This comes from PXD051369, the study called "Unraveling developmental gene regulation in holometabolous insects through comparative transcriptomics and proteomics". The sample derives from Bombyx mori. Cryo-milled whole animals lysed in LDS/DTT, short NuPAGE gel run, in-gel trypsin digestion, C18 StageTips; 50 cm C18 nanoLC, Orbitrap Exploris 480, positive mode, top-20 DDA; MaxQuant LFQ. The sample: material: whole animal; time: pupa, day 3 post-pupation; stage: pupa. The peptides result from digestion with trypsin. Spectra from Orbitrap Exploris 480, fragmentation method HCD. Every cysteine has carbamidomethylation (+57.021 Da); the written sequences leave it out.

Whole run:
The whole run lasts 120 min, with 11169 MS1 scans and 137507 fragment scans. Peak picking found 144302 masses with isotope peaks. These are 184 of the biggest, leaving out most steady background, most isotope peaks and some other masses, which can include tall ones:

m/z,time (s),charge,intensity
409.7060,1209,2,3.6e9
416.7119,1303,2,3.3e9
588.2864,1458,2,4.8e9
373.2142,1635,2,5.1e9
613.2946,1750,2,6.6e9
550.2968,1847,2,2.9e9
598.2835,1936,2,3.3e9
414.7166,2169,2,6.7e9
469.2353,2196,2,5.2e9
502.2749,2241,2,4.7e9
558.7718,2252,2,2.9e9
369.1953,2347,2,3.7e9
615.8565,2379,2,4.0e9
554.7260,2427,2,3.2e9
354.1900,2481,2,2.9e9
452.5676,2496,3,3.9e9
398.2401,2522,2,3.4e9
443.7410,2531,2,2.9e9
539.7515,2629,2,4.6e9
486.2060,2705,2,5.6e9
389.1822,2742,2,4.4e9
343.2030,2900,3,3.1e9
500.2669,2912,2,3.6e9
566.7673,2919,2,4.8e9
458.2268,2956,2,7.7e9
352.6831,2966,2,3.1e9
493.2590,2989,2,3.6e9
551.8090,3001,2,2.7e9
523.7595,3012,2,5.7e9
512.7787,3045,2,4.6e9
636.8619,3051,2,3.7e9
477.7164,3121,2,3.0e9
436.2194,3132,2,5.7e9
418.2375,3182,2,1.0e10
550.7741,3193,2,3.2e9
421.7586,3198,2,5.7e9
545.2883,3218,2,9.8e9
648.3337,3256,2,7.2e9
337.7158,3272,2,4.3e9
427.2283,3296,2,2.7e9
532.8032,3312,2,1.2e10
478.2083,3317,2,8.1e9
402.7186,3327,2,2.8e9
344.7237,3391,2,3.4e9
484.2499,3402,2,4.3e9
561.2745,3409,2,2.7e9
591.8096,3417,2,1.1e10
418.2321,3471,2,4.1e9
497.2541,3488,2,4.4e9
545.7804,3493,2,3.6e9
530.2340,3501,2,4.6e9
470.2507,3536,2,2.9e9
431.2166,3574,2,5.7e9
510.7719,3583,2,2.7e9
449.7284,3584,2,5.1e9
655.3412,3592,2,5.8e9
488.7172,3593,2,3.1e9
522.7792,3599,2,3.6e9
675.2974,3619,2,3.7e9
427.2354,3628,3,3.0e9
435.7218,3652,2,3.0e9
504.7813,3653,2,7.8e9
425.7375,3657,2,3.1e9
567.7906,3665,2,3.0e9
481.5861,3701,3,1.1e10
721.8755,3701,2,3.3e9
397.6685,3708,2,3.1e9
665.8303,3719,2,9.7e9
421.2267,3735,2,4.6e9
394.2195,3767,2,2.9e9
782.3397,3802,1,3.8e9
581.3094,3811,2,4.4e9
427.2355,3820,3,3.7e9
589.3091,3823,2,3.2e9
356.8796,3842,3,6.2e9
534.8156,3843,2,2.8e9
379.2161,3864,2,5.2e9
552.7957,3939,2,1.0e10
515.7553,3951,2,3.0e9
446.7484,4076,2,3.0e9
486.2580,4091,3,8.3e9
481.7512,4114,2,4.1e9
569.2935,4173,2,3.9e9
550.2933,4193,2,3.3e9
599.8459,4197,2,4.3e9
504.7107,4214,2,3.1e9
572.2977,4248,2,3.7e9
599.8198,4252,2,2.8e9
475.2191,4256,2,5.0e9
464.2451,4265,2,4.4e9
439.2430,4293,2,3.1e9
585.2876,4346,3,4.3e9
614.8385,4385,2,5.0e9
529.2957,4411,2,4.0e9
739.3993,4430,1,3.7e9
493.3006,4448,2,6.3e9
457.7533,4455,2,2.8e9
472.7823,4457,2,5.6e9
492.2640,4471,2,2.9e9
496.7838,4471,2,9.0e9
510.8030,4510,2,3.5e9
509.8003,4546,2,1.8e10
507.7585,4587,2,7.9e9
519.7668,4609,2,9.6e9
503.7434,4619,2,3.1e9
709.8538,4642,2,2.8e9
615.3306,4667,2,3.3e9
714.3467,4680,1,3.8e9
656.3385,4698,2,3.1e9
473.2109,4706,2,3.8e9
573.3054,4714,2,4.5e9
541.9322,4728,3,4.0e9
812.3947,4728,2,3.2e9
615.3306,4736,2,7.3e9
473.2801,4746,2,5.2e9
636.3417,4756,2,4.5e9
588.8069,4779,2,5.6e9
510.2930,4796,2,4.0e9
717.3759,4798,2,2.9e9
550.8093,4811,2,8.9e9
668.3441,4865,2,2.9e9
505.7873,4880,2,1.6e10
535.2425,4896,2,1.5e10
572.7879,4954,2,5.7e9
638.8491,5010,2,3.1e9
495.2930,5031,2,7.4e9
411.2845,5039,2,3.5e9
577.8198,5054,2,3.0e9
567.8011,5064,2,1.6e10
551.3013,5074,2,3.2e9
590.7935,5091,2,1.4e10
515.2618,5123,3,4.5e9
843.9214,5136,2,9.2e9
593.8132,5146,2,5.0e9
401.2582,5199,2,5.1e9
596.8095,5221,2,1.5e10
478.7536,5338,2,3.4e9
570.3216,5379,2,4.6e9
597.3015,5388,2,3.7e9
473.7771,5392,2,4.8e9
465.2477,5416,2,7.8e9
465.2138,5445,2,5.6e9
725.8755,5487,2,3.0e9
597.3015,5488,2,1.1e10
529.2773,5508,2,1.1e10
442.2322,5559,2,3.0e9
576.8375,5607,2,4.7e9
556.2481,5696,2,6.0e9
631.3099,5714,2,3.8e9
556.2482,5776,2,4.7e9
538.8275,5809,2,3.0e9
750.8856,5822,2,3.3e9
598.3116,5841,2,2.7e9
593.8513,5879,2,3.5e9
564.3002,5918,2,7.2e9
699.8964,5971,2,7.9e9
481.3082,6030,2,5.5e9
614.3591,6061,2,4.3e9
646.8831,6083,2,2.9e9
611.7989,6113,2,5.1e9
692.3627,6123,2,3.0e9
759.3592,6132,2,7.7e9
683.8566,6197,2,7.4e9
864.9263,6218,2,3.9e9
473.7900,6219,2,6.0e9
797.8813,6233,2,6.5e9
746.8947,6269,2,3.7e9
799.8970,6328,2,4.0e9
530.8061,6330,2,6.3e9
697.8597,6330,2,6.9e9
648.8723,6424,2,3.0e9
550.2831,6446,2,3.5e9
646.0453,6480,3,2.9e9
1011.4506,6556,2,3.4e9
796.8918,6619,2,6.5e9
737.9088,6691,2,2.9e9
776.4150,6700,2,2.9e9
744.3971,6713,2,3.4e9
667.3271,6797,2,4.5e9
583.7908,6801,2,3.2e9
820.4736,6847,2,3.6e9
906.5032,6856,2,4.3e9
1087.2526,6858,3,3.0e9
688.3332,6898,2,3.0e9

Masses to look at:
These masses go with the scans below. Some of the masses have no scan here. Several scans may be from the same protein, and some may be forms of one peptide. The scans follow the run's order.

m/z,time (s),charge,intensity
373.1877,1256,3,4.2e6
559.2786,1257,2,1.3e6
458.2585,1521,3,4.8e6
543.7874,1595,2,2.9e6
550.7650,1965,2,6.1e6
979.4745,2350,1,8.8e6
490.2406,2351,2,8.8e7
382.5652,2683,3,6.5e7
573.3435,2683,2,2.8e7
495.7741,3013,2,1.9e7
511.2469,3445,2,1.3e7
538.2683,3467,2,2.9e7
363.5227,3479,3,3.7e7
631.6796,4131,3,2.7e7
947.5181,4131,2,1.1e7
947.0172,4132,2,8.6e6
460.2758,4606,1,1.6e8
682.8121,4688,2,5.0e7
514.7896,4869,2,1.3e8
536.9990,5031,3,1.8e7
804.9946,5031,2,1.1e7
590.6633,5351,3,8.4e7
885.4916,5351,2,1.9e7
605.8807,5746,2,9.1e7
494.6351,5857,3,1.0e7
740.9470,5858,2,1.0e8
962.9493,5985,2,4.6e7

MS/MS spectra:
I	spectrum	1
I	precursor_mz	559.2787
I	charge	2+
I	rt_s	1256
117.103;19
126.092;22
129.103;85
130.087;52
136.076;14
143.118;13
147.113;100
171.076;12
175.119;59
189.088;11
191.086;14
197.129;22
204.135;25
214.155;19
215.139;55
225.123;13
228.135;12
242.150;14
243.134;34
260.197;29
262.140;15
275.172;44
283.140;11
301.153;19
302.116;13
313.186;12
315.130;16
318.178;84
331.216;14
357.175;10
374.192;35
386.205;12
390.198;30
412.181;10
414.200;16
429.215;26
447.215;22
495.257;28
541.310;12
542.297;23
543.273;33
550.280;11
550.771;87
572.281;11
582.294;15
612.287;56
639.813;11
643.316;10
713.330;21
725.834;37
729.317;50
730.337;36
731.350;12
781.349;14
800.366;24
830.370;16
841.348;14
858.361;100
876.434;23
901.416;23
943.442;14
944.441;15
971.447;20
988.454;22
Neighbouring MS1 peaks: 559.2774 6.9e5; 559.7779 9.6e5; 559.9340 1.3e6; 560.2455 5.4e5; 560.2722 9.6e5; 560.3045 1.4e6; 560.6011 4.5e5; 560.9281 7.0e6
Candidate sequences:
  QRAEEDEIK (prob. 0.95)
Peak labels: {"129.103": "y1-H2O", "130.087": "y1-NH3", "147.113": "y1", "260.197": "y2", "550.771": "p-NH3²⁺", "729.317": "b6", "830.370": "a7", "858.361": "b7", "971.447": "b8"}

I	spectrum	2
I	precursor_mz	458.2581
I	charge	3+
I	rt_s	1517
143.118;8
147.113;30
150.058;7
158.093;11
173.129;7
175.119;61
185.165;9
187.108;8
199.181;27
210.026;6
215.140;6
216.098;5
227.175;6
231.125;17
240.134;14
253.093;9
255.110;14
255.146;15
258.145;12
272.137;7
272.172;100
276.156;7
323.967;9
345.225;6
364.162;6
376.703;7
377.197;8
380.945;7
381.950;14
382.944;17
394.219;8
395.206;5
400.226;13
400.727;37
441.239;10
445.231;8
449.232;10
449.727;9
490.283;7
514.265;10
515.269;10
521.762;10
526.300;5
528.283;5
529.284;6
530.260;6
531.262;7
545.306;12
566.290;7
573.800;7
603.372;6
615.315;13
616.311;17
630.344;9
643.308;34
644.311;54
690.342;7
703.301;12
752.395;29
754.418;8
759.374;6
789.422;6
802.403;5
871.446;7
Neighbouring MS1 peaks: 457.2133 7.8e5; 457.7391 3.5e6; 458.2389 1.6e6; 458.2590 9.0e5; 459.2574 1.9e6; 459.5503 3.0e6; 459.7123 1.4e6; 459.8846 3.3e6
Candidate sequences:
  LLEKHPEHIEK (prob. 0.99)
Peak labels: {"147.113": "y1", "199.181": "a2", "227.175": "b2", "258.145": "y2-H2O", "276.156": "y2", "376.703": "y6²⁺", "445.231": "y7²⁺", "526.300": "y4", "573.800": "y9²⁺", "630.344": "y10²⁺", "752.395": "y6", "871.446": "y7-H2O"}

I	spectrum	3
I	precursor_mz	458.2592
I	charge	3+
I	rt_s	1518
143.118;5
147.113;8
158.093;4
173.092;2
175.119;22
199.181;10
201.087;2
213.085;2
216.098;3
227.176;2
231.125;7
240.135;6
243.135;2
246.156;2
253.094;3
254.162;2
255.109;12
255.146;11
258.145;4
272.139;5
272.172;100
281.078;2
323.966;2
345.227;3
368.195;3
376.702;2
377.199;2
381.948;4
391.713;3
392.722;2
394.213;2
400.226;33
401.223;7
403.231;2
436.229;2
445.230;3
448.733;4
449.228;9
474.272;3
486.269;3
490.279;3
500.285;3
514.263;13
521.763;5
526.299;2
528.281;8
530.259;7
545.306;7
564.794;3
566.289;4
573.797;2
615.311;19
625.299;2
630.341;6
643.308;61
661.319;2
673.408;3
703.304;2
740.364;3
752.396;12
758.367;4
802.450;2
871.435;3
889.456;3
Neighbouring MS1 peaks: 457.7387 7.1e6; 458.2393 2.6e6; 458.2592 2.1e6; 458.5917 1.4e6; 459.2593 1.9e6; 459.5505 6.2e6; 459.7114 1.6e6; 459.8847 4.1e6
The same precursor as scan 2 and at about the same time. Shared peaks include that scan's b2, y1, y4, y6, y6²⁺, y7²⁺, y9²⁺ and y10²⁺.
Candidate sequences:
  LLEKHPEHIEK (prob. 0.90)
Peak labels: {"147.113": "y1", "199.181": "a2", "227.176": "b2", "258.145": "y2-H2O", "376.702": "y6²⁺", "436.229": "y7-H2O²⁺", "445.230": "y7²⁺", "526.299": "y4", "564.794": "y9-H2O²⁺", "573.797": "y9²⁺", "630.341": "y10²⁺", "752.396": "y6", "889.456": "y7"}

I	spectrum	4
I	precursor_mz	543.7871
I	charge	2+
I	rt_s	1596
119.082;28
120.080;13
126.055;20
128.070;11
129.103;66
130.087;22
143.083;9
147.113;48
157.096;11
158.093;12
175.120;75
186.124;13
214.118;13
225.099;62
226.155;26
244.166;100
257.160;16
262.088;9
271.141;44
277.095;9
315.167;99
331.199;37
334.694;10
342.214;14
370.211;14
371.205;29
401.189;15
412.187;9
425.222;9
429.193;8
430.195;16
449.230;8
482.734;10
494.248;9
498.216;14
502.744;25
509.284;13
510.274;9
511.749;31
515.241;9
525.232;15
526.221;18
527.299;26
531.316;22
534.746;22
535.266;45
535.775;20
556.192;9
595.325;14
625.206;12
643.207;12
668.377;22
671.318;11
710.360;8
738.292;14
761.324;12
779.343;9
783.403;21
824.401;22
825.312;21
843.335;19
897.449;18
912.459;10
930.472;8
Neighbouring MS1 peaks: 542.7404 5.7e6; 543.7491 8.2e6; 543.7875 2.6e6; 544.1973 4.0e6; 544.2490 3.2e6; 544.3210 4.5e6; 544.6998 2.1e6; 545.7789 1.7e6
Candidate sequences: none found

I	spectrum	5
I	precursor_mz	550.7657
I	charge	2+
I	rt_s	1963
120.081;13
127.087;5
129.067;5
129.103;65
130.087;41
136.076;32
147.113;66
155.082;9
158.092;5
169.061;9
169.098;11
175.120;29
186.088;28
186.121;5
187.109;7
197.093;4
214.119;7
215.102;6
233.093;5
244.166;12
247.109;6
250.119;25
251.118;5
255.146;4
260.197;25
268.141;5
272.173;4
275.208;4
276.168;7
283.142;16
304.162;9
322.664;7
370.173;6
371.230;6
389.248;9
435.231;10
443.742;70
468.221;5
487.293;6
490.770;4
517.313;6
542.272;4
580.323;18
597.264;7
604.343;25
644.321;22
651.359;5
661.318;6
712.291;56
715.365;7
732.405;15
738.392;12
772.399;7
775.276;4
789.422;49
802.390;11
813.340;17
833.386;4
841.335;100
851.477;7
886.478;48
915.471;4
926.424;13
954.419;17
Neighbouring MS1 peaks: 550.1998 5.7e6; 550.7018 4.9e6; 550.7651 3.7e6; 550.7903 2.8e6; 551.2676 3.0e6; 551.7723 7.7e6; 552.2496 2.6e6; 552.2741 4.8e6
Against scan 1, the neutral mass is about 17.03 Da lighter. Recurring here: that scan's y1 and y2. Moved by the same mass: that scan's b6 to 712.291, b7 to 841.335, b8 to 954.419.
Candidate sequences:
  [-17.0265]-QRAEEDEIK (prob. 0.99)
Peak labels: {"129.103": "y1-H2O", "130.087": "y1-NH3", "147.113": "y1", "260.197": "y2", "268.141": "b2", "371.230": "y3-H2O", "468.221": "b4", "597.264": "b5", "712.291": "b6", "813.340": "a7", "833.386": "y7", "841.335": "b7", "926.424": "a8", "954.419": "b8"}
Another precursor seems to contribute: VNPGQSQITR/2 at m/z 550.30, with y1 175.120, b2 214.119, y2 276.168, y4 517.313, y5 604.343, y6 732.405, y7 789.422, y8 886.478

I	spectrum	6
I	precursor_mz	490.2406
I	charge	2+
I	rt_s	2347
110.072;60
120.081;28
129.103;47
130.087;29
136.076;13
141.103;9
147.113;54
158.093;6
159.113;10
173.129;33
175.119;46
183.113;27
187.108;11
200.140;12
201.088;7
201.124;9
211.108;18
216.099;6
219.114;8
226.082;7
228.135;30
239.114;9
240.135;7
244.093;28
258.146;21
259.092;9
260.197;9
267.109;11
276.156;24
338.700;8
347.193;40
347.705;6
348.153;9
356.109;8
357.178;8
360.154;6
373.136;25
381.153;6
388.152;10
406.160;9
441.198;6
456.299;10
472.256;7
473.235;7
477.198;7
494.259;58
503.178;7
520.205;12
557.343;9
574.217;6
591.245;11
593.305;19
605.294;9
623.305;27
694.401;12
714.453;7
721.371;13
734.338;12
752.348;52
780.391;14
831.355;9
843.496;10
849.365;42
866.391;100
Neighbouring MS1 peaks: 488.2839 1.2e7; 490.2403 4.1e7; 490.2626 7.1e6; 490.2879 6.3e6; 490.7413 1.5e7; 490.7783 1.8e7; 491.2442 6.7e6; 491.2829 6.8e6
Candidate sequences:
  INEEFAEK (prob. 0.99)
Peak labels: {"120.081": "F immonium", "129.103": "y1-H2O", "130.087": "y1-NH3", "147.113": "y1", "200.140": "a2", "201.088": "internal AE", "211.108": "b2-NH3", "216.099": "internal NE-CO", "219.114": "internal FA", "226.082": "internal NE-H2O", "228.135": "b2", "244.093": "internal NE", "258.146": "y2-H2O", "259.092": "internal EE", "276.156": "y2", "347.193": "y3", "357.178": "b3", "373.136": "internal NEE", "388.152": "internal EEF-H2O", "406.160": "internal EEF", "477.198": "internal EEFA", "494.259": "y4", "520.205": "internal NEEF", "605.294": "y5-H2O", "623.305": "y5", "734.338": "y6-H2O", "752.348": "y6", "849.365": "y7-NH3", "866.391": "y7"}
Another precursor seems to contribute: HENIVQLK/2 at m/z 490.78, with y2 260.197, b2 267.109, b3 381.153, b5 593.305, y6 714.453, y7 843.496

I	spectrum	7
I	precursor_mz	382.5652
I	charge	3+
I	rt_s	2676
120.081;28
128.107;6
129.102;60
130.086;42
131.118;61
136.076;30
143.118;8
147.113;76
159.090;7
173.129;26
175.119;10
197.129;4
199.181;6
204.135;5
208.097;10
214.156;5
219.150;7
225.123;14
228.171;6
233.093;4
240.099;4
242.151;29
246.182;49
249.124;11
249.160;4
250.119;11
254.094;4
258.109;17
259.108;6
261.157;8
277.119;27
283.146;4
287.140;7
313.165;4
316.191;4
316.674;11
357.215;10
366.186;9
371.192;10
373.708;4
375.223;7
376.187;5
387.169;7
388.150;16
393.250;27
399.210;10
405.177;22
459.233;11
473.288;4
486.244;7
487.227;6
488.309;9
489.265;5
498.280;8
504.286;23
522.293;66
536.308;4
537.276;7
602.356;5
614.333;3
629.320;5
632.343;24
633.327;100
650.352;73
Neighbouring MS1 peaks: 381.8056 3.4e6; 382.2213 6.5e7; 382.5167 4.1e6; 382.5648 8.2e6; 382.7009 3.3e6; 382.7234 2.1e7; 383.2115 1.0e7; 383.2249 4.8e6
Candidate sequences:
  TVHALHLLNK (prob. 0.90)
Peak labels: {"129.102": "y1-H2O", "130.086": "y1-NH3", "147.113": "y1", "173.129": "a2", "261.157": "y2", "357.215": "y3-NH3", "473.288": "y8²⁺", "504.286": "b5-H2O", "522.293": "b5"}

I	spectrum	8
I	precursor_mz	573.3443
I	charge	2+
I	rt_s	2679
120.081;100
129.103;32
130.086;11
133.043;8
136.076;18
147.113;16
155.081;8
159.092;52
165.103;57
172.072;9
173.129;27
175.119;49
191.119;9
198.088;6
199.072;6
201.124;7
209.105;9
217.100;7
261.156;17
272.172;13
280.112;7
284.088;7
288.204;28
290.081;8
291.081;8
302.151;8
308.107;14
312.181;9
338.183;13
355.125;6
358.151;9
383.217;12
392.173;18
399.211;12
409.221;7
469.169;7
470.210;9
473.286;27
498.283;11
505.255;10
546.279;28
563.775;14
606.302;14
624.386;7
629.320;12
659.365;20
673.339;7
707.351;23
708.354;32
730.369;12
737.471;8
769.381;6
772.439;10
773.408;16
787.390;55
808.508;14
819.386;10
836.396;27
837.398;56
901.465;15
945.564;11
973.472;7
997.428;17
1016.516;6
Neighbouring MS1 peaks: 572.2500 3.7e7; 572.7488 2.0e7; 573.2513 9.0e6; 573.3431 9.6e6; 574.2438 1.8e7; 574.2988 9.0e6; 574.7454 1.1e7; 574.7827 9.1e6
Same neutral mass as scan 7, in a different charge state and at about the same time. Recurring here: scan 7's y1, y2 and y8²⁺.
Candidate sequences:
  TVHALHLLNK (prob. 0.99)
Peak labels: {"129.103": "y1-H2O", "130.086": "y1-NH3", "147.113": "y1", "173.129": "a2", "201.124": "b2", "261.156": "y2", "338.183": "b3", "409.221": "b4", "473.286": "y8²⁺", "624.386": "y5", "659.365": "b6", "737.471": "y6", "808.508": "y7", "945.564": "y8"}
Another precursor seems to contribute: FCETTIGCR/2 at m/z 572.25, with y1 175.119, b2 308.107, y3 392.173, y4 505.255, y5 606.302, y6 707.351, y7 836.396

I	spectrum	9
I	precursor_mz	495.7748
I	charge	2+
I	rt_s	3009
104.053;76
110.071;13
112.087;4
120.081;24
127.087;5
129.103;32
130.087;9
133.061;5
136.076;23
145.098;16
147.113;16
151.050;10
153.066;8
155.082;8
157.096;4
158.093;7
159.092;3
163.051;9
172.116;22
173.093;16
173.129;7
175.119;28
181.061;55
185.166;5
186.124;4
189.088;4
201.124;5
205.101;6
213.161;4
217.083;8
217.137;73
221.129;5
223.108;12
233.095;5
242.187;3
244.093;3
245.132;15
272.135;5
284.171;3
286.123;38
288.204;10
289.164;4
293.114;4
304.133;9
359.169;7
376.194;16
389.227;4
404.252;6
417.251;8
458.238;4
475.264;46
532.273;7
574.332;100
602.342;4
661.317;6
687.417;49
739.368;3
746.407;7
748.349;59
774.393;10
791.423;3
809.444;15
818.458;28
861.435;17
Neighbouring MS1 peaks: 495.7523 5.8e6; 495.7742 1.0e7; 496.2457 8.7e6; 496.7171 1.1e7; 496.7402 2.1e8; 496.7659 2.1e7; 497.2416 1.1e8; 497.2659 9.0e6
Candidate sequences:
  ATMIVVSNR (prob. 0.99)
Peak labels: {"104.053": "M immonium", "112.087": "R-NH3 immonium", "145.098": "a2", "155.082": "b2-H2O", "158.093": "y1-NH3", "173.093": "b2", "175.119": "y1", "185.166": "internal IV-CO", "205.101": "internal TM-CO", "213.161": "internal IV", "233.095": "internal TM", "272.135": "y2-NH3", "286.123": "b3-H2O", "289.164": "y2", "304.133": "b3", "359.169": "y3-NH3", "376.194": "y3", "458.238": "y4-NH3", "475.264": "y4", "574.332": "y5", "687.417": "y6", "818.458": "y7"}
Another precursor seems to contribute: MLSEDELR/2 at m/z 496.74, with b2 245.132, y2 288.204, y4 532.273, y5 661.317, y6 748.349, y7 861.435

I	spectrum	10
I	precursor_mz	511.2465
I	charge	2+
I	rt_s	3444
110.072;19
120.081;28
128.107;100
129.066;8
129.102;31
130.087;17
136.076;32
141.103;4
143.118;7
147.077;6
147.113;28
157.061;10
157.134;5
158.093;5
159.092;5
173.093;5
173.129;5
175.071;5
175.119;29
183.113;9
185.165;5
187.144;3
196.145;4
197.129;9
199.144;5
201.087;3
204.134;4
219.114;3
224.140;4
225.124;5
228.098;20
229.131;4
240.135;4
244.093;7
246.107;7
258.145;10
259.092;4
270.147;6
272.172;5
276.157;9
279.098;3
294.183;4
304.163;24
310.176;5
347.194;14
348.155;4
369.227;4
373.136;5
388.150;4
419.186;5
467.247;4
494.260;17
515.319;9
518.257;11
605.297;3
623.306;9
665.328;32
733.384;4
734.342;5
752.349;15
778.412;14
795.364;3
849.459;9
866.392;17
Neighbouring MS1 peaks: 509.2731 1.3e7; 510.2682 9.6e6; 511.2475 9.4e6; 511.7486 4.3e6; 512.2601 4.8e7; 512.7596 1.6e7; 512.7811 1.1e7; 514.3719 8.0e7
Compared with scan 6, this peptide measures about 42.01 Da heavier. The peaks in common include that scan's y1, y2, y3, y4, y5, y6 and y7. Moved by the same mass: that scan's b2 to 270.147.
Candidate sequences:
  [+42.0106]-INEEFAEK (prob. 0.85)
Peak labels: {"120.081": "F immonium", "128.107": "a1", "129.102": "y1-H2O", "130.087": "y1-NH3", "147.113": "y1", "258.145": "y2-H2O", "270.147": "b2", "276.157": "y2", "347.194": "y3", "348.155": "internal EFA", "373.136": "internal NEE", "494.260": "y4", "605.297": "y5-H2O", "623.306": "y5", "734.342": "y6-H2O", "752.349": "y6", "866.392": "y7"}

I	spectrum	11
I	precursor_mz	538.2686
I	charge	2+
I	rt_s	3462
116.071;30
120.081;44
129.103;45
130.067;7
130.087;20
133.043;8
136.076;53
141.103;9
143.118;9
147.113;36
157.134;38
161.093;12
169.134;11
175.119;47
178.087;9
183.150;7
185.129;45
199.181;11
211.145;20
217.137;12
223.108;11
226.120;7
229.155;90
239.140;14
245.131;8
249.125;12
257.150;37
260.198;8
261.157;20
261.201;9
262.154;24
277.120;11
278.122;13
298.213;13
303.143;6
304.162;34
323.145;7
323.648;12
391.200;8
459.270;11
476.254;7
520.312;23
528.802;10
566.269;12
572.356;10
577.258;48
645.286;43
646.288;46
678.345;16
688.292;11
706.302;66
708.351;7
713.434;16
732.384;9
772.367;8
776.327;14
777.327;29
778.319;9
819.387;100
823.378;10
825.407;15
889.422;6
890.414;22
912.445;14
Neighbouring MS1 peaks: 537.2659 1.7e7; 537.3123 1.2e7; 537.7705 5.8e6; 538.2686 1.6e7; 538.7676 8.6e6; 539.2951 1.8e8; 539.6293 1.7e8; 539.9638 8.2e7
Candidate sequences:
  ALIMPEDER via the M+2 peak (prob. 0.90)
Peak labels: {"157.134": "a2", "175.119": "y1", "185.129": "b2", "298.213": "b3", "304.162": "y2", "323.145": "y5²⁺", "323.648": "y5²⁺+i", "645.286": "y5", "646.288": "y5+i", "776.327": "y6", "777.327": "y6+i"}

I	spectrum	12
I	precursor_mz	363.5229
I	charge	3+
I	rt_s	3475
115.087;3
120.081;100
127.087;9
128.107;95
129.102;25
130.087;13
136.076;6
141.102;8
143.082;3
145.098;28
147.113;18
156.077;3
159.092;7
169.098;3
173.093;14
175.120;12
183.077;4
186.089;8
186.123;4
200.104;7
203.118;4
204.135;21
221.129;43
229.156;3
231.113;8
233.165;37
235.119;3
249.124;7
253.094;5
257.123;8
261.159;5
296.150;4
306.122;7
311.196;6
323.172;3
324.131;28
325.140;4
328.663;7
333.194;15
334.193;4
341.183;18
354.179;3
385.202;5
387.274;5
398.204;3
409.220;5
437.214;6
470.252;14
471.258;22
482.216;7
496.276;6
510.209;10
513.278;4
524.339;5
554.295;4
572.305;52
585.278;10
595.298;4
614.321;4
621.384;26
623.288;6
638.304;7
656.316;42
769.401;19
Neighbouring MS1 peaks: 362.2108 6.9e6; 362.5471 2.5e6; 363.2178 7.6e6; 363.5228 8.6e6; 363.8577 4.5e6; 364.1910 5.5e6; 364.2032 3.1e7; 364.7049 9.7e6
Candidate sequences:
  ATFIADHWK (prob. 0.99)
Peak labels: {"120.081": "F immonium", "129.102": "y1-H2O", "130.087": "y1-NH3", "145.098": "a2", "147.113": "y1", "159.092": "W immonium", "173.093": "b2", "324.131": "internal ADH", "328.663": "y5²⁺", "333.194": "y2", "385.202": "y6²⁺", "437.214": "internal IADH", "470.252": "y3", "510.209": "internal ADHW", "585.278": "y4", "638.304": "y5-H2O", "656.316": "y5", "769.401": "y6"}

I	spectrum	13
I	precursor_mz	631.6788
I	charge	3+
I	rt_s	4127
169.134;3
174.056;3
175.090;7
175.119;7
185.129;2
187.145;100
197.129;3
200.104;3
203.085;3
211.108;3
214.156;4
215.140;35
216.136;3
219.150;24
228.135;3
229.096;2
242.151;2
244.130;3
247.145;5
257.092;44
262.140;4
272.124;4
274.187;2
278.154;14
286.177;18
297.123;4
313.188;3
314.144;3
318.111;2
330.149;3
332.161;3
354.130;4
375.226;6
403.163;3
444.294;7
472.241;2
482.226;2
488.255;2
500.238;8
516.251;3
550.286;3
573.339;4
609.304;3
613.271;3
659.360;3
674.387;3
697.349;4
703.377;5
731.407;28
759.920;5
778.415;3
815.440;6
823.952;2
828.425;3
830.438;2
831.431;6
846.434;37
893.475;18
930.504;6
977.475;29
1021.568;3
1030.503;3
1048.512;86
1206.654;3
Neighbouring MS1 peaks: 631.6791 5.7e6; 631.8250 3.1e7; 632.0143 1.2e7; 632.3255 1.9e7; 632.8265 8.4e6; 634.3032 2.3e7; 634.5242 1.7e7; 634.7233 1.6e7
Candidate sequences:
  FVQLAQNAKPVFSTSQK (prob. 0.90)
Peak labels: {"219.150": "a2", "247.145": "b2", "550.286": "y5", "697.349": "y6", "703.377": "y13²⁺", "759.920": "y14²⁺", "778.415": "y7-H2O", "815.440": "y15-NH3²⁺", "823.952": "y15²⁺", "893.475": "y8", "1021.568": "y9", "1206.654": "y11"}

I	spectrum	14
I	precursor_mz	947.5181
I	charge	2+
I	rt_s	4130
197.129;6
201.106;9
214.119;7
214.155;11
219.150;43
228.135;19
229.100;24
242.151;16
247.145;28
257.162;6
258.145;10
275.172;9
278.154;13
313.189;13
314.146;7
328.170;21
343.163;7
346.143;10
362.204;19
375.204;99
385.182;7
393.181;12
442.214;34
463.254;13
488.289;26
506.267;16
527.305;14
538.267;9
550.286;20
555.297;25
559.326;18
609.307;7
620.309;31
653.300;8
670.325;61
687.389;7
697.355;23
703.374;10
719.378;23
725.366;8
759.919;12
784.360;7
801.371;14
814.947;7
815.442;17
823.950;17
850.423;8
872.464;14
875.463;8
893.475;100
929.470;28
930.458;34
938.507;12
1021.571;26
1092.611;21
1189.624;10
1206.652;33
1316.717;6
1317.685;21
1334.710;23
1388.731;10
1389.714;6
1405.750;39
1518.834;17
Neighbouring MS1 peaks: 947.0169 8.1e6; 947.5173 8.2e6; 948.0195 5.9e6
Candidate sequences:
  FVQLAQNAKPVFSTSQK via the M+1 peak (prob. 0.99)
Peak labels: {"197.129": "internal PV", "214.155": "internal QL-CO", "219.150": "a2", "228.135": "internal VQ", "242.151": "internal QL", "247.145": "b2", "257.162": "y2-H2O", "258.145": "y2-NH3", "275.172": "y2", "313.189": "internal QLA", "314.146": "internal AQN", "362.204": "y3", "375.204": "b3", "385.182": "internal AQNA", "463.254": "y4", "488.289": "b4", "550.286": "y5", "559.326": "b5", "687.389": "b6", "697.355": "y6", "703.374": "y13²⁺", "759.919": "y14²⁺", "814.947": "y15-H2O²⁺", "815.442": "y15-NH3²⁺", "823.950": "y15²⁺", "872.464": "b8", "875.463": "y8-H2O", "893.475": "y8", "938.507": "p-NH3²⁺", "1021.571": "y9", "1092.611": "y10", "1189.624": "y11-NH3", "1206.652": "y11", "1317.685": "y12-NH3", "1334.710": "y12", "1388.731": "y13-NH3", "1405.750": "y13", "1518.834": "y14"}

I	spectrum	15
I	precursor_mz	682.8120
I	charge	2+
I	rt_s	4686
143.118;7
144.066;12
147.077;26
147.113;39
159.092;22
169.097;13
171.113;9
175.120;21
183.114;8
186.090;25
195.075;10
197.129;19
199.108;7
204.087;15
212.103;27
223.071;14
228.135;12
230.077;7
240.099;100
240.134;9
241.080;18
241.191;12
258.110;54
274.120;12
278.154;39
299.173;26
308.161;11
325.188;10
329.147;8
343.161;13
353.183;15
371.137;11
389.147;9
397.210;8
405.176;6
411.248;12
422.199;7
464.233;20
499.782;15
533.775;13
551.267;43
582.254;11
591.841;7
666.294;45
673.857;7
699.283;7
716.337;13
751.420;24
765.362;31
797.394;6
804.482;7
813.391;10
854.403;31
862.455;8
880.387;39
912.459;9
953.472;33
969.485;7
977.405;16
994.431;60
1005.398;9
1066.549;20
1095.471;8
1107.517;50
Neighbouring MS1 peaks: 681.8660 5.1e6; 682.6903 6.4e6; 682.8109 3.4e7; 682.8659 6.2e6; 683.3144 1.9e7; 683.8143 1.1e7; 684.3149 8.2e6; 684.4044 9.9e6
Candidate sequences:
  EQLNDVDSWMK (prob. 0.99)
Peak labels: {"147.113": "y1", "159.092": "W immonium", "228.135": "internal LN", "230.077": "internal ND", "240.099": "b2-H2O", "241.080": "b2-NH3", "258.110": "b2", "274.120": "internal SW", "278.154": "y2", "329.147": "internal NDV", "343.161": "internal LND", "353.183": "b3-H2O", "371.137": "internal DSW-H2O", "389.147": "internal DSW", "464.233": "y3", "551.267": "y4", "582.254": "b5-H2O", "666.294": "y5", "765.362": "y6", "880.387": "y7", "977.405": "y8-NH3", "994.431": "y8", "1107.517": "y9"}
Another precursor seems to contribute: ANLIVGYVSTGDR/2 at m/z 682.86, with y1 175.120, b3 299.173, y8 854.403, y9 953.472, y10 1066.549

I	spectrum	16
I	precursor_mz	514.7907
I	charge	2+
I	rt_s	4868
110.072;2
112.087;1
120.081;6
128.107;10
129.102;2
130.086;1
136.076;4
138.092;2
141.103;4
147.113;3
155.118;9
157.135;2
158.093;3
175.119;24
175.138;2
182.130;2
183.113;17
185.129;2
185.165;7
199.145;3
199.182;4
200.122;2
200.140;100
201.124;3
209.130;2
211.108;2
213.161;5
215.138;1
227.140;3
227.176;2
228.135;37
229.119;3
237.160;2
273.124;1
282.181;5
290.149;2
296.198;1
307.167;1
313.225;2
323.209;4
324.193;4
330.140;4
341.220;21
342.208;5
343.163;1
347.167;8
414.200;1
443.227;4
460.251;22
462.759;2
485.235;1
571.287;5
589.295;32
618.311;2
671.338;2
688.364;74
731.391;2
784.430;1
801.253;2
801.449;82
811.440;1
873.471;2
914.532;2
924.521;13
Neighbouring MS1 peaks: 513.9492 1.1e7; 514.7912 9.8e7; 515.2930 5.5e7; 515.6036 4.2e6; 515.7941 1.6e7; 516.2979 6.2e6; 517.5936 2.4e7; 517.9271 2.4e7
Candidate sequences:
  NLLVELGDR (prob. 0.99)
Peak labels: {"112.087": "R-NH3 immonium", "158.093": "y1-NH3", "175.119": "y1", "185.165": "internal LV-CO", "199.182": "internal LL-CO", "200.140": "a2", "201.124": "internal VE-CO", "211.108": "b2-NH3", "213.161": "internal LV", "227.176": "internal LL", "228.135": "b2", "229.119": "internal VE", "290.149": "y2", "313.225": "a3", "323.209": "b3-H2O", "324.193": "b3-NH3", "330.140": "y3-NH3", "341.220": "b3", "347.167": "y3", "443.227": "y4-NH3", "460.251": "y4", "571.287": "y5-H2O", "589.295": "y5", "671.338": "y6-NH3", "688.364": "y6", "801.449": "y7", "914.532": "y8"}

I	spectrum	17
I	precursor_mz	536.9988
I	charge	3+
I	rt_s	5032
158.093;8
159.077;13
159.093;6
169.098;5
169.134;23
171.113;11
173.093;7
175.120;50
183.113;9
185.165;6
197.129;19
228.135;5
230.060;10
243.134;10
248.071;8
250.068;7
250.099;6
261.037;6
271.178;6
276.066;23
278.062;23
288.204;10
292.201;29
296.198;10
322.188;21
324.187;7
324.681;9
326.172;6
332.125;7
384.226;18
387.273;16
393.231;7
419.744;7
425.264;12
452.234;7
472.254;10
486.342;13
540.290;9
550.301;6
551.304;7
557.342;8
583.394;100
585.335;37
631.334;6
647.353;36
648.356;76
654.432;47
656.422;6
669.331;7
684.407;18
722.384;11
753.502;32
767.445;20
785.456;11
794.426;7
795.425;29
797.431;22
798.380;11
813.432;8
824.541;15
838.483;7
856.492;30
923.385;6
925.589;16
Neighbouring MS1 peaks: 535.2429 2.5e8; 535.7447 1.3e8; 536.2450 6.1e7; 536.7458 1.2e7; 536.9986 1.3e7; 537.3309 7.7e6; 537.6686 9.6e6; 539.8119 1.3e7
Candidate sequences:
  KASAGGLVTAVAPVVIR (prob. 0.99)
Peak labels: {"158.093": "y1-NH3", "159.077": "internal AS", "169.098": "internal AP", "169.134": "internal PV-CO", "171.113": "internal GL", "173.093": "internal TA", "175.120": "y1", "183.113": "b2-NH3", "197.129": "internal PV", "228.135": "internal GGL", "271.178": "y2-NH3", "288.204": "y2", "292.201": "y5²⁺", "296.198": "internal PVV", "384.226": "b9-H2O²⁺", "387.273": "y3", "393.231": "b9²⁺", "419.744": "b10-H2O²⁺", "472.254": "b6", "486.342": "y4", "557.342": "a7", "583.394": "y5", "585.335": "b7", "654.432": "y6", "684.407": "b8", "753.502": "y7", "767.445": "b9-H2O", "785.456": "b9", "824.541": "y8", "838.483": "b10-H2O", "856.492": "b10", "925.589": "y9"}

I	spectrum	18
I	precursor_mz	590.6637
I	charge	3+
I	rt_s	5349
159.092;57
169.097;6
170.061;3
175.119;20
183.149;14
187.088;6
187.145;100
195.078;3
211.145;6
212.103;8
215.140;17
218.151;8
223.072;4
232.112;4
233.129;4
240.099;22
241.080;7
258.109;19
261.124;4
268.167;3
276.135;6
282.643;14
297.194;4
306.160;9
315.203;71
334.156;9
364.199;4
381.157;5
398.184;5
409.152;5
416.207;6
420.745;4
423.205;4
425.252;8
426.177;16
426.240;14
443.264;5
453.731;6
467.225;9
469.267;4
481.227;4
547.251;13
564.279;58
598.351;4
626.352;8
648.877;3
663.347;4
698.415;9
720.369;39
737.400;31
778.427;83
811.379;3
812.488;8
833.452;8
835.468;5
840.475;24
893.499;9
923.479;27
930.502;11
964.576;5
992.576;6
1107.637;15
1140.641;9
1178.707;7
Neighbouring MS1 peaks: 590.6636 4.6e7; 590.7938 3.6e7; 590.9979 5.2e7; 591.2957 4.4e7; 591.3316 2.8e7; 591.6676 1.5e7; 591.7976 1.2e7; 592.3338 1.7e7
Candidate sequences:
  TICVRPLPIGVPYER (prob. 0.99)
Peak labels: {"175.119": "y1", "183.149": "internal PL-CO", "187.145": "a2", "211.145": "internal PL", "215.140": "b2", "233.129": "internal PY-CO", "261.124": "internal PY", "268.167": "internal PIG", "282.643": "y4²⁺", "364.199": "b6²⁺", "416.207": "internal CVR", "420.745": "b7²⁺", "467.225": "y3", "469.267": "b8²⁺", "547.251": "y4-NH3", "564.279": "y4", "648.877": "y11²⁺", "663.347": "y5", "698.415": "y12²⁺", "720.369": "y6", "778.427": "y13²⁺", "812.488": "a7", "833.452": "y7", "840.475": "b7", "930.502": "y8", "1107.637": "b10", "1140.641": "y10"}

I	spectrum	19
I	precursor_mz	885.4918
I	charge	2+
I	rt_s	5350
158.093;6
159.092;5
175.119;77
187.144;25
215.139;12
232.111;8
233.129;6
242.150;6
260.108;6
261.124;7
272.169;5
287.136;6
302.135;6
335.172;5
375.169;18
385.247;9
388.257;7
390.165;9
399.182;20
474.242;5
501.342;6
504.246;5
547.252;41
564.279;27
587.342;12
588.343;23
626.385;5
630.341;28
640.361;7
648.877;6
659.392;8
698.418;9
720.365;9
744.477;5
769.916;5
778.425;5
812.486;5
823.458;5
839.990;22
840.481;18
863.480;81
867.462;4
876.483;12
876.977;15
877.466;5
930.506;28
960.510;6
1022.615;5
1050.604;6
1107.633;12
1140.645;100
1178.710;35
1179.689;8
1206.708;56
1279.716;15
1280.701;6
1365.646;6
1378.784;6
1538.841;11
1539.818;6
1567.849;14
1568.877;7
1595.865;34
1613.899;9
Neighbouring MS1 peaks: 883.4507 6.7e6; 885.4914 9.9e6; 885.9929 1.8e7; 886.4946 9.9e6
The same neutral mass as scan 18, in a different charge state and at about the same time. Recurring here: that scan's b10, y1, y4, y6, y8, y10, y11²⁺ and y13²⁺.
Candidate sequences:
  TICVRPLPIGVPYER (prob. 0.99)
Peak labels: {"158.093": "y1-NH3", "175.119": "y1", "187.144": "a2", "215.139": "b2", "232.111": "internal CV-CO", "233.129": "internal PY-CO", "260.108": "internal CV", "261.124": "internal PY", "287.136": "y2-NH3", "375.169": "b3", "390.165": "internal PYE", "474.242": "b4", "547.252": "y4-NH3", "564.279": "y4", "630.341": "b5", "640.361": "y11-NH3²⁺", "648.877": "y11²⁺", "720.365": "y6", "769.916": "y13-NH3²⁺", "778.425": "y13²⁺", "812.486": "a7", "823.458": "b7-NH3", "840.481": "b7", "876.483": "p-H2O²⁺", "876.977": "p-NH3²⁺", "930.506": "y8", "1107.633": "b10", "1140.645": "y10", "1178.710": "a11", "1206.708": "b11", "1279.716": "y11-NH3", "1378.784": "y12-NH3", "1595.865": "b14"}

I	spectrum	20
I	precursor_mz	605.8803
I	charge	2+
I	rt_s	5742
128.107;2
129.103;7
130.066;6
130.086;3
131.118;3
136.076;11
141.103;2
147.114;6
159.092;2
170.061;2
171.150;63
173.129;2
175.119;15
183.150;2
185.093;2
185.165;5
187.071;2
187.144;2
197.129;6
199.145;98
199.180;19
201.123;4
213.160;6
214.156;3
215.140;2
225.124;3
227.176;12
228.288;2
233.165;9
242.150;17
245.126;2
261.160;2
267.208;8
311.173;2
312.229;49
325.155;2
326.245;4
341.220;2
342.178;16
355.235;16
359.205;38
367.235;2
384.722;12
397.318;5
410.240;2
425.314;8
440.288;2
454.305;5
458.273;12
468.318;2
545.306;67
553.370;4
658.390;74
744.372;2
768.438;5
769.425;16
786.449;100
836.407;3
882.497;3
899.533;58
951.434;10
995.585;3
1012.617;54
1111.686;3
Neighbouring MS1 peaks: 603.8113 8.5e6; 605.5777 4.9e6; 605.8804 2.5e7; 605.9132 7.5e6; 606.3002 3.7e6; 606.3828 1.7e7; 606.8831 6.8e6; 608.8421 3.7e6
Candidate sequences:
  VVLLQISVPSR (prob. 0.99)
Peak labels: {"171.150": "a2", "173.129": "internal IS-CO", "175.119": "y1", "185.093": "internal PS", "185.165": "internal VL-CO", "197.129": "internal VP", "199.145": "b2", "199.180": "internal LL-CO", "201.123": "internal IS", "213.160": "internal VL", "214.156": "internal LQ-CO", "227.176": "internal LL", "242.150": "internal LQ", "245.126": "y2-NH3", "312.229": "b3", "326.245": "internal VLL", "342.178": "y3-NH3", "355.235": "internal LLQ", "359.205": "y3", "384.722": "y7-H2O²⁺", "397.318": "a4", "425.314": "b4", "454.305": "internal VLLQ", "458.273": "y4", "468.318": "internal LLQI", "545.306": "y5", "553.370": "b5", "658.390": "y6", "768.438": "y7-H2O", "769.425": "y7-NH3", "786.449": "y7", "899.533": "y8", "995.585": "y9-NH3", "1012.617": "y9", "1111.686": "y10"}

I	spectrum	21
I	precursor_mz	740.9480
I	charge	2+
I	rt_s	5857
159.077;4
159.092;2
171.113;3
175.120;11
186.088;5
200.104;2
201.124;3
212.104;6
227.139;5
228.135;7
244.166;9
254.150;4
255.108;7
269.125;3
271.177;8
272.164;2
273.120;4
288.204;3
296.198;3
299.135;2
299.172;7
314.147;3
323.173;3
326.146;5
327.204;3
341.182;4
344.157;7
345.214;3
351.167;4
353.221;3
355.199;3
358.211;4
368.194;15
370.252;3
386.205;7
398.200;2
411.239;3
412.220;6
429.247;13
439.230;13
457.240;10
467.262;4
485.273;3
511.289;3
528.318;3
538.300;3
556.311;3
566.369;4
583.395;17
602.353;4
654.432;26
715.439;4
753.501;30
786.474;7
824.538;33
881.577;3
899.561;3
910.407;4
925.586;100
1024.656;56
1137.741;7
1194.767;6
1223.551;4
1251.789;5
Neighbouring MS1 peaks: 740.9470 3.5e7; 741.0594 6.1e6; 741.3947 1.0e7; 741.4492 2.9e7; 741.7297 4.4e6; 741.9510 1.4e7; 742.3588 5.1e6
Against scan 17, this peptide measures about 128.09 Da lighter. Recurring here: scan 17's y1, y2, y5, y6, y7, y8 and y9. Shifted by that mass: that scan's b6 to 344.157 (b5 here), b7 to 457.240 (b6 here), b8 to 556.311 (b7 here).
Candidate sequences:
  ASAGGLVTAVAPVVIR (prob. 0.99)
Peak labels: {"159.077": "b2", "171.113": "internal GL", "175.120": "y1", "186.088": "internal AGG", "201.124": "internal VT", "212.104": "b3-H2O", "228.135": "internal GGL", "254.150": "internal VTA-H2O", "269.125": "b4-H2O", "271.177": "y2-NH3", "272.164": "internal VTA", "273.120": "internal SAGG", "288.204": "y2", "296.198": "internal PVV", "299.172": "internal AGGL", "326.146": "b5-H2O", "327.204": "internal GGLV", "344.157": "b5", "429.247": "a6", "439.230": "b6-H2O", "457.240": "b6", "528.318": "a7", "538.300": "b7-H2O", "556.311": "b7", "566.369": "y5-NH3", "583.395": "y5", "654.432": "y6", "753.501": "y7", "824.538": "y8", "925.586": "y9", "1024.656": "y10", "1137.741": "y11", "1194.767": "y12", "1251.789": "y13"}

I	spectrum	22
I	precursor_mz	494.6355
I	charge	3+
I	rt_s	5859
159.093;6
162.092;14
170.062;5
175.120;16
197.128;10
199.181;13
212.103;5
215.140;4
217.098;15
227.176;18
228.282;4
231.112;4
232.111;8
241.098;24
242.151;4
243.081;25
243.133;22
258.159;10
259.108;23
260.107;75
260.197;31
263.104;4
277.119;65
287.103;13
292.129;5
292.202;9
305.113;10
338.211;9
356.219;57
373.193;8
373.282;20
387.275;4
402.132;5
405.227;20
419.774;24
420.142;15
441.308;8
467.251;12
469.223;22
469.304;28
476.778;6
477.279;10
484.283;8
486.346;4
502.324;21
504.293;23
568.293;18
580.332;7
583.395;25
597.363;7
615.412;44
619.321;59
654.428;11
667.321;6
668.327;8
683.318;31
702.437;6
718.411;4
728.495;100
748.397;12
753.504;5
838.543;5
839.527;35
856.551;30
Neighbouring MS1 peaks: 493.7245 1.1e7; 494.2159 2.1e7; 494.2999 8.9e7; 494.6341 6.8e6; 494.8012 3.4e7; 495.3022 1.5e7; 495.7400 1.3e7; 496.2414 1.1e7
Candidate sequences:
  ASAGGLVTAVAPVVIR via the M+1 peak (prob. 0.80)
Peak labels: {"175.120": "y1", "212.103": "b3-H2O", "292.202": "y5²⁺", "387.275": "y3", "486.346": "y4", "583.395": "y5", "654.428": "y6", "753.504": "y7"}

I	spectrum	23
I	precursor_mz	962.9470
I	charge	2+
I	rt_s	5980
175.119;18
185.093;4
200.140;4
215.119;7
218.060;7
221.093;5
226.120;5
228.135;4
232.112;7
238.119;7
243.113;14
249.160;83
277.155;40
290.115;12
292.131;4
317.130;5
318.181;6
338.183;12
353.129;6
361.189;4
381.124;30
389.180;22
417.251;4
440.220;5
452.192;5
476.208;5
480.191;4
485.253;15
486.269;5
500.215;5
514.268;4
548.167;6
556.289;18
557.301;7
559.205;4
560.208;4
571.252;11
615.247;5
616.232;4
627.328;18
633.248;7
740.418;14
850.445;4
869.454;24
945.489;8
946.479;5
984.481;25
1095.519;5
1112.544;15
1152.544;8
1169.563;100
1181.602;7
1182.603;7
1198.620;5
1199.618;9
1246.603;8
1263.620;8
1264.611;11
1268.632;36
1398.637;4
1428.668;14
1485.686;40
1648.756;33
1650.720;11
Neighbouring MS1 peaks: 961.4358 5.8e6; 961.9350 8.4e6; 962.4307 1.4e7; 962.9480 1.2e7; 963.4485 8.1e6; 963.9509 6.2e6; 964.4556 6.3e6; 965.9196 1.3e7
Candidate sequences:
  YIYGCVGQDELAAFYR (prob. 0.99)
Peak labels: {"175.119": "y1", "218.060": "internal GC", "221.093": "internal YG", "249.160": "a2", "277.155": "b2", "317.130": "internal GCV", "338.183": "y2", "381.124": "internal YGC", "440.220": "b3", "480.191": "internal YGCV", "485.253": "y3", "556.289": "y4", "627.328": "y5", "740.418": "y6", "869.454": "y7", "984.481": "y8", "1095.519": "y9-NH3", "1112.544": "y9", "1152.544": "y10-NH3", "1169.563": "y10", "1268.632": "y11", "1428.668": "y12", "1485.686": "y13", "1648.756": "y14"}

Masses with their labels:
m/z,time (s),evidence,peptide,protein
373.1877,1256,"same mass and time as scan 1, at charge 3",QRAEEDEIK,Trehalose-6-phosphate synthase (A0A8R2AHW0)
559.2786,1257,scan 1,QRAEEDEIK,Trehalose-6-phosphate synthase (A0A8R2AHW0)
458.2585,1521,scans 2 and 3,LLEKHPEHIEK,Trehalose-6-phosphate synthase (A0A8R2AHW0)
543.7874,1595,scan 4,unlabelled,-
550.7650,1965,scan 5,[-17.0265]-QRAEEDEIK,Trehalose-6-phosphate synthase (A0A8R2AHW0)
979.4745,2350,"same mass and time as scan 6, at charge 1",INEEFAEK,Trehalose-6-phosphate synthase (A0A8R2AHW0)
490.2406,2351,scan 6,INEEFAEK,Trehalose-6-phosphate synthase (A0A8R2AHW0)
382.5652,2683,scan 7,TVHALHLLNK,Trehalose-6-phosphate synthase (A0A8R2AHW0)
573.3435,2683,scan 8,TVHALHLLNK,Trehalose-6-phosphate synthase (A0A8R2AHW0)
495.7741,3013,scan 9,ATMIVVSNR,Trehalose-6-phosphate synthase (A0A8R2AHW0)
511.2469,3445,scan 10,[+42.0106]-INEEFAEK,Trehalose-6-phosphate synthase (A0A8R2AHW0)
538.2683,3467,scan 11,ALIMPEDER via the M+2 peak,Trehalose-6-phosphate synthase (A0A8R2AHW0)
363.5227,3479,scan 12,ATFIADHWK,Trehalose-6-phosphate synthase (A0A8R2AHW0)
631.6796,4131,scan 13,FVQLAQNAKPVFSTSQK,Trehalose-6-phosphate synthase (A0A8R2AHW0)
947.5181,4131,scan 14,FVQLAQNAKPVFSTSQK via the M+1 peak,Trehalose-6-phosphate synthase (A0A8R2AHW0)
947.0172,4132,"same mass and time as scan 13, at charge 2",FVQLAQNAKPVFSTSQK,Trehalose-6-phosphate synthase (A0A8R2AHW0)
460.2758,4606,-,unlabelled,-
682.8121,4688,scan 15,EQLNDVDSWMK,Trehalose-6-phosphate synthase (A0A8R2AHW0)
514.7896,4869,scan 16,NLLVELGDR,Trehalose-6-phosphate synthase (A0A8R2AHW0)
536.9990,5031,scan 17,KASAGGLVTAVAPVVIR,Trehalose-6-phosphate synthase (A0A8R2AHW0)
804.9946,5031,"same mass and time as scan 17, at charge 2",KASAGGLVTAVAPVVIR,Trehalose-6-phosphate synthase (A0A8R2AHW0)
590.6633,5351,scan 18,TICVRPLPIGVPYER,Trehalose-6-phosphate synthase (A0A8R2AHW0)
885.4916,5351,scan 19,TICVRPLPIGVPYER,Trehalose-6-phosphate synthase (A0A8R2AHW0)
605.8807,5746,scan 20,VVLLQISVPSR,Trehalose-6-phosphate synthase (A0A8R2AHW0)
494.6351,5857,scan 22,ASAGGLVTAVAPVVIR via the M+1 peak (uncertain),"Trehalose-6-phosphate synthase (A0A8R2AHW0), if the peptide is right"
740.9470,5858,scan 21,ASAGGLVTAVAPVVIR,Trehalose-6-phosphate synthase (A0A8R2AHW0)
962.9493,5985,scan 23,YIYGCVGQDELAAFYR,Trehalose-6-phosphate synthase (A0A8R2AHW0)

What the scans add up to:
- Scans 1, 2, 3, 5, 6, 7, 8, 9, 10, 11, 12, 13, 14, 15, 16, 17, 18, 19, 20, 21 and 23: 15 peptides of Trehalose-6-phosphate synthase (A0A8R2AHW0). These scans cover residues 21-29, 45-61, 133-141, 146-163, 191-199, 262-302, 326-347, 381-396, 462-470 and 481-491 of its 829 residues. Scan 22 may belong here too.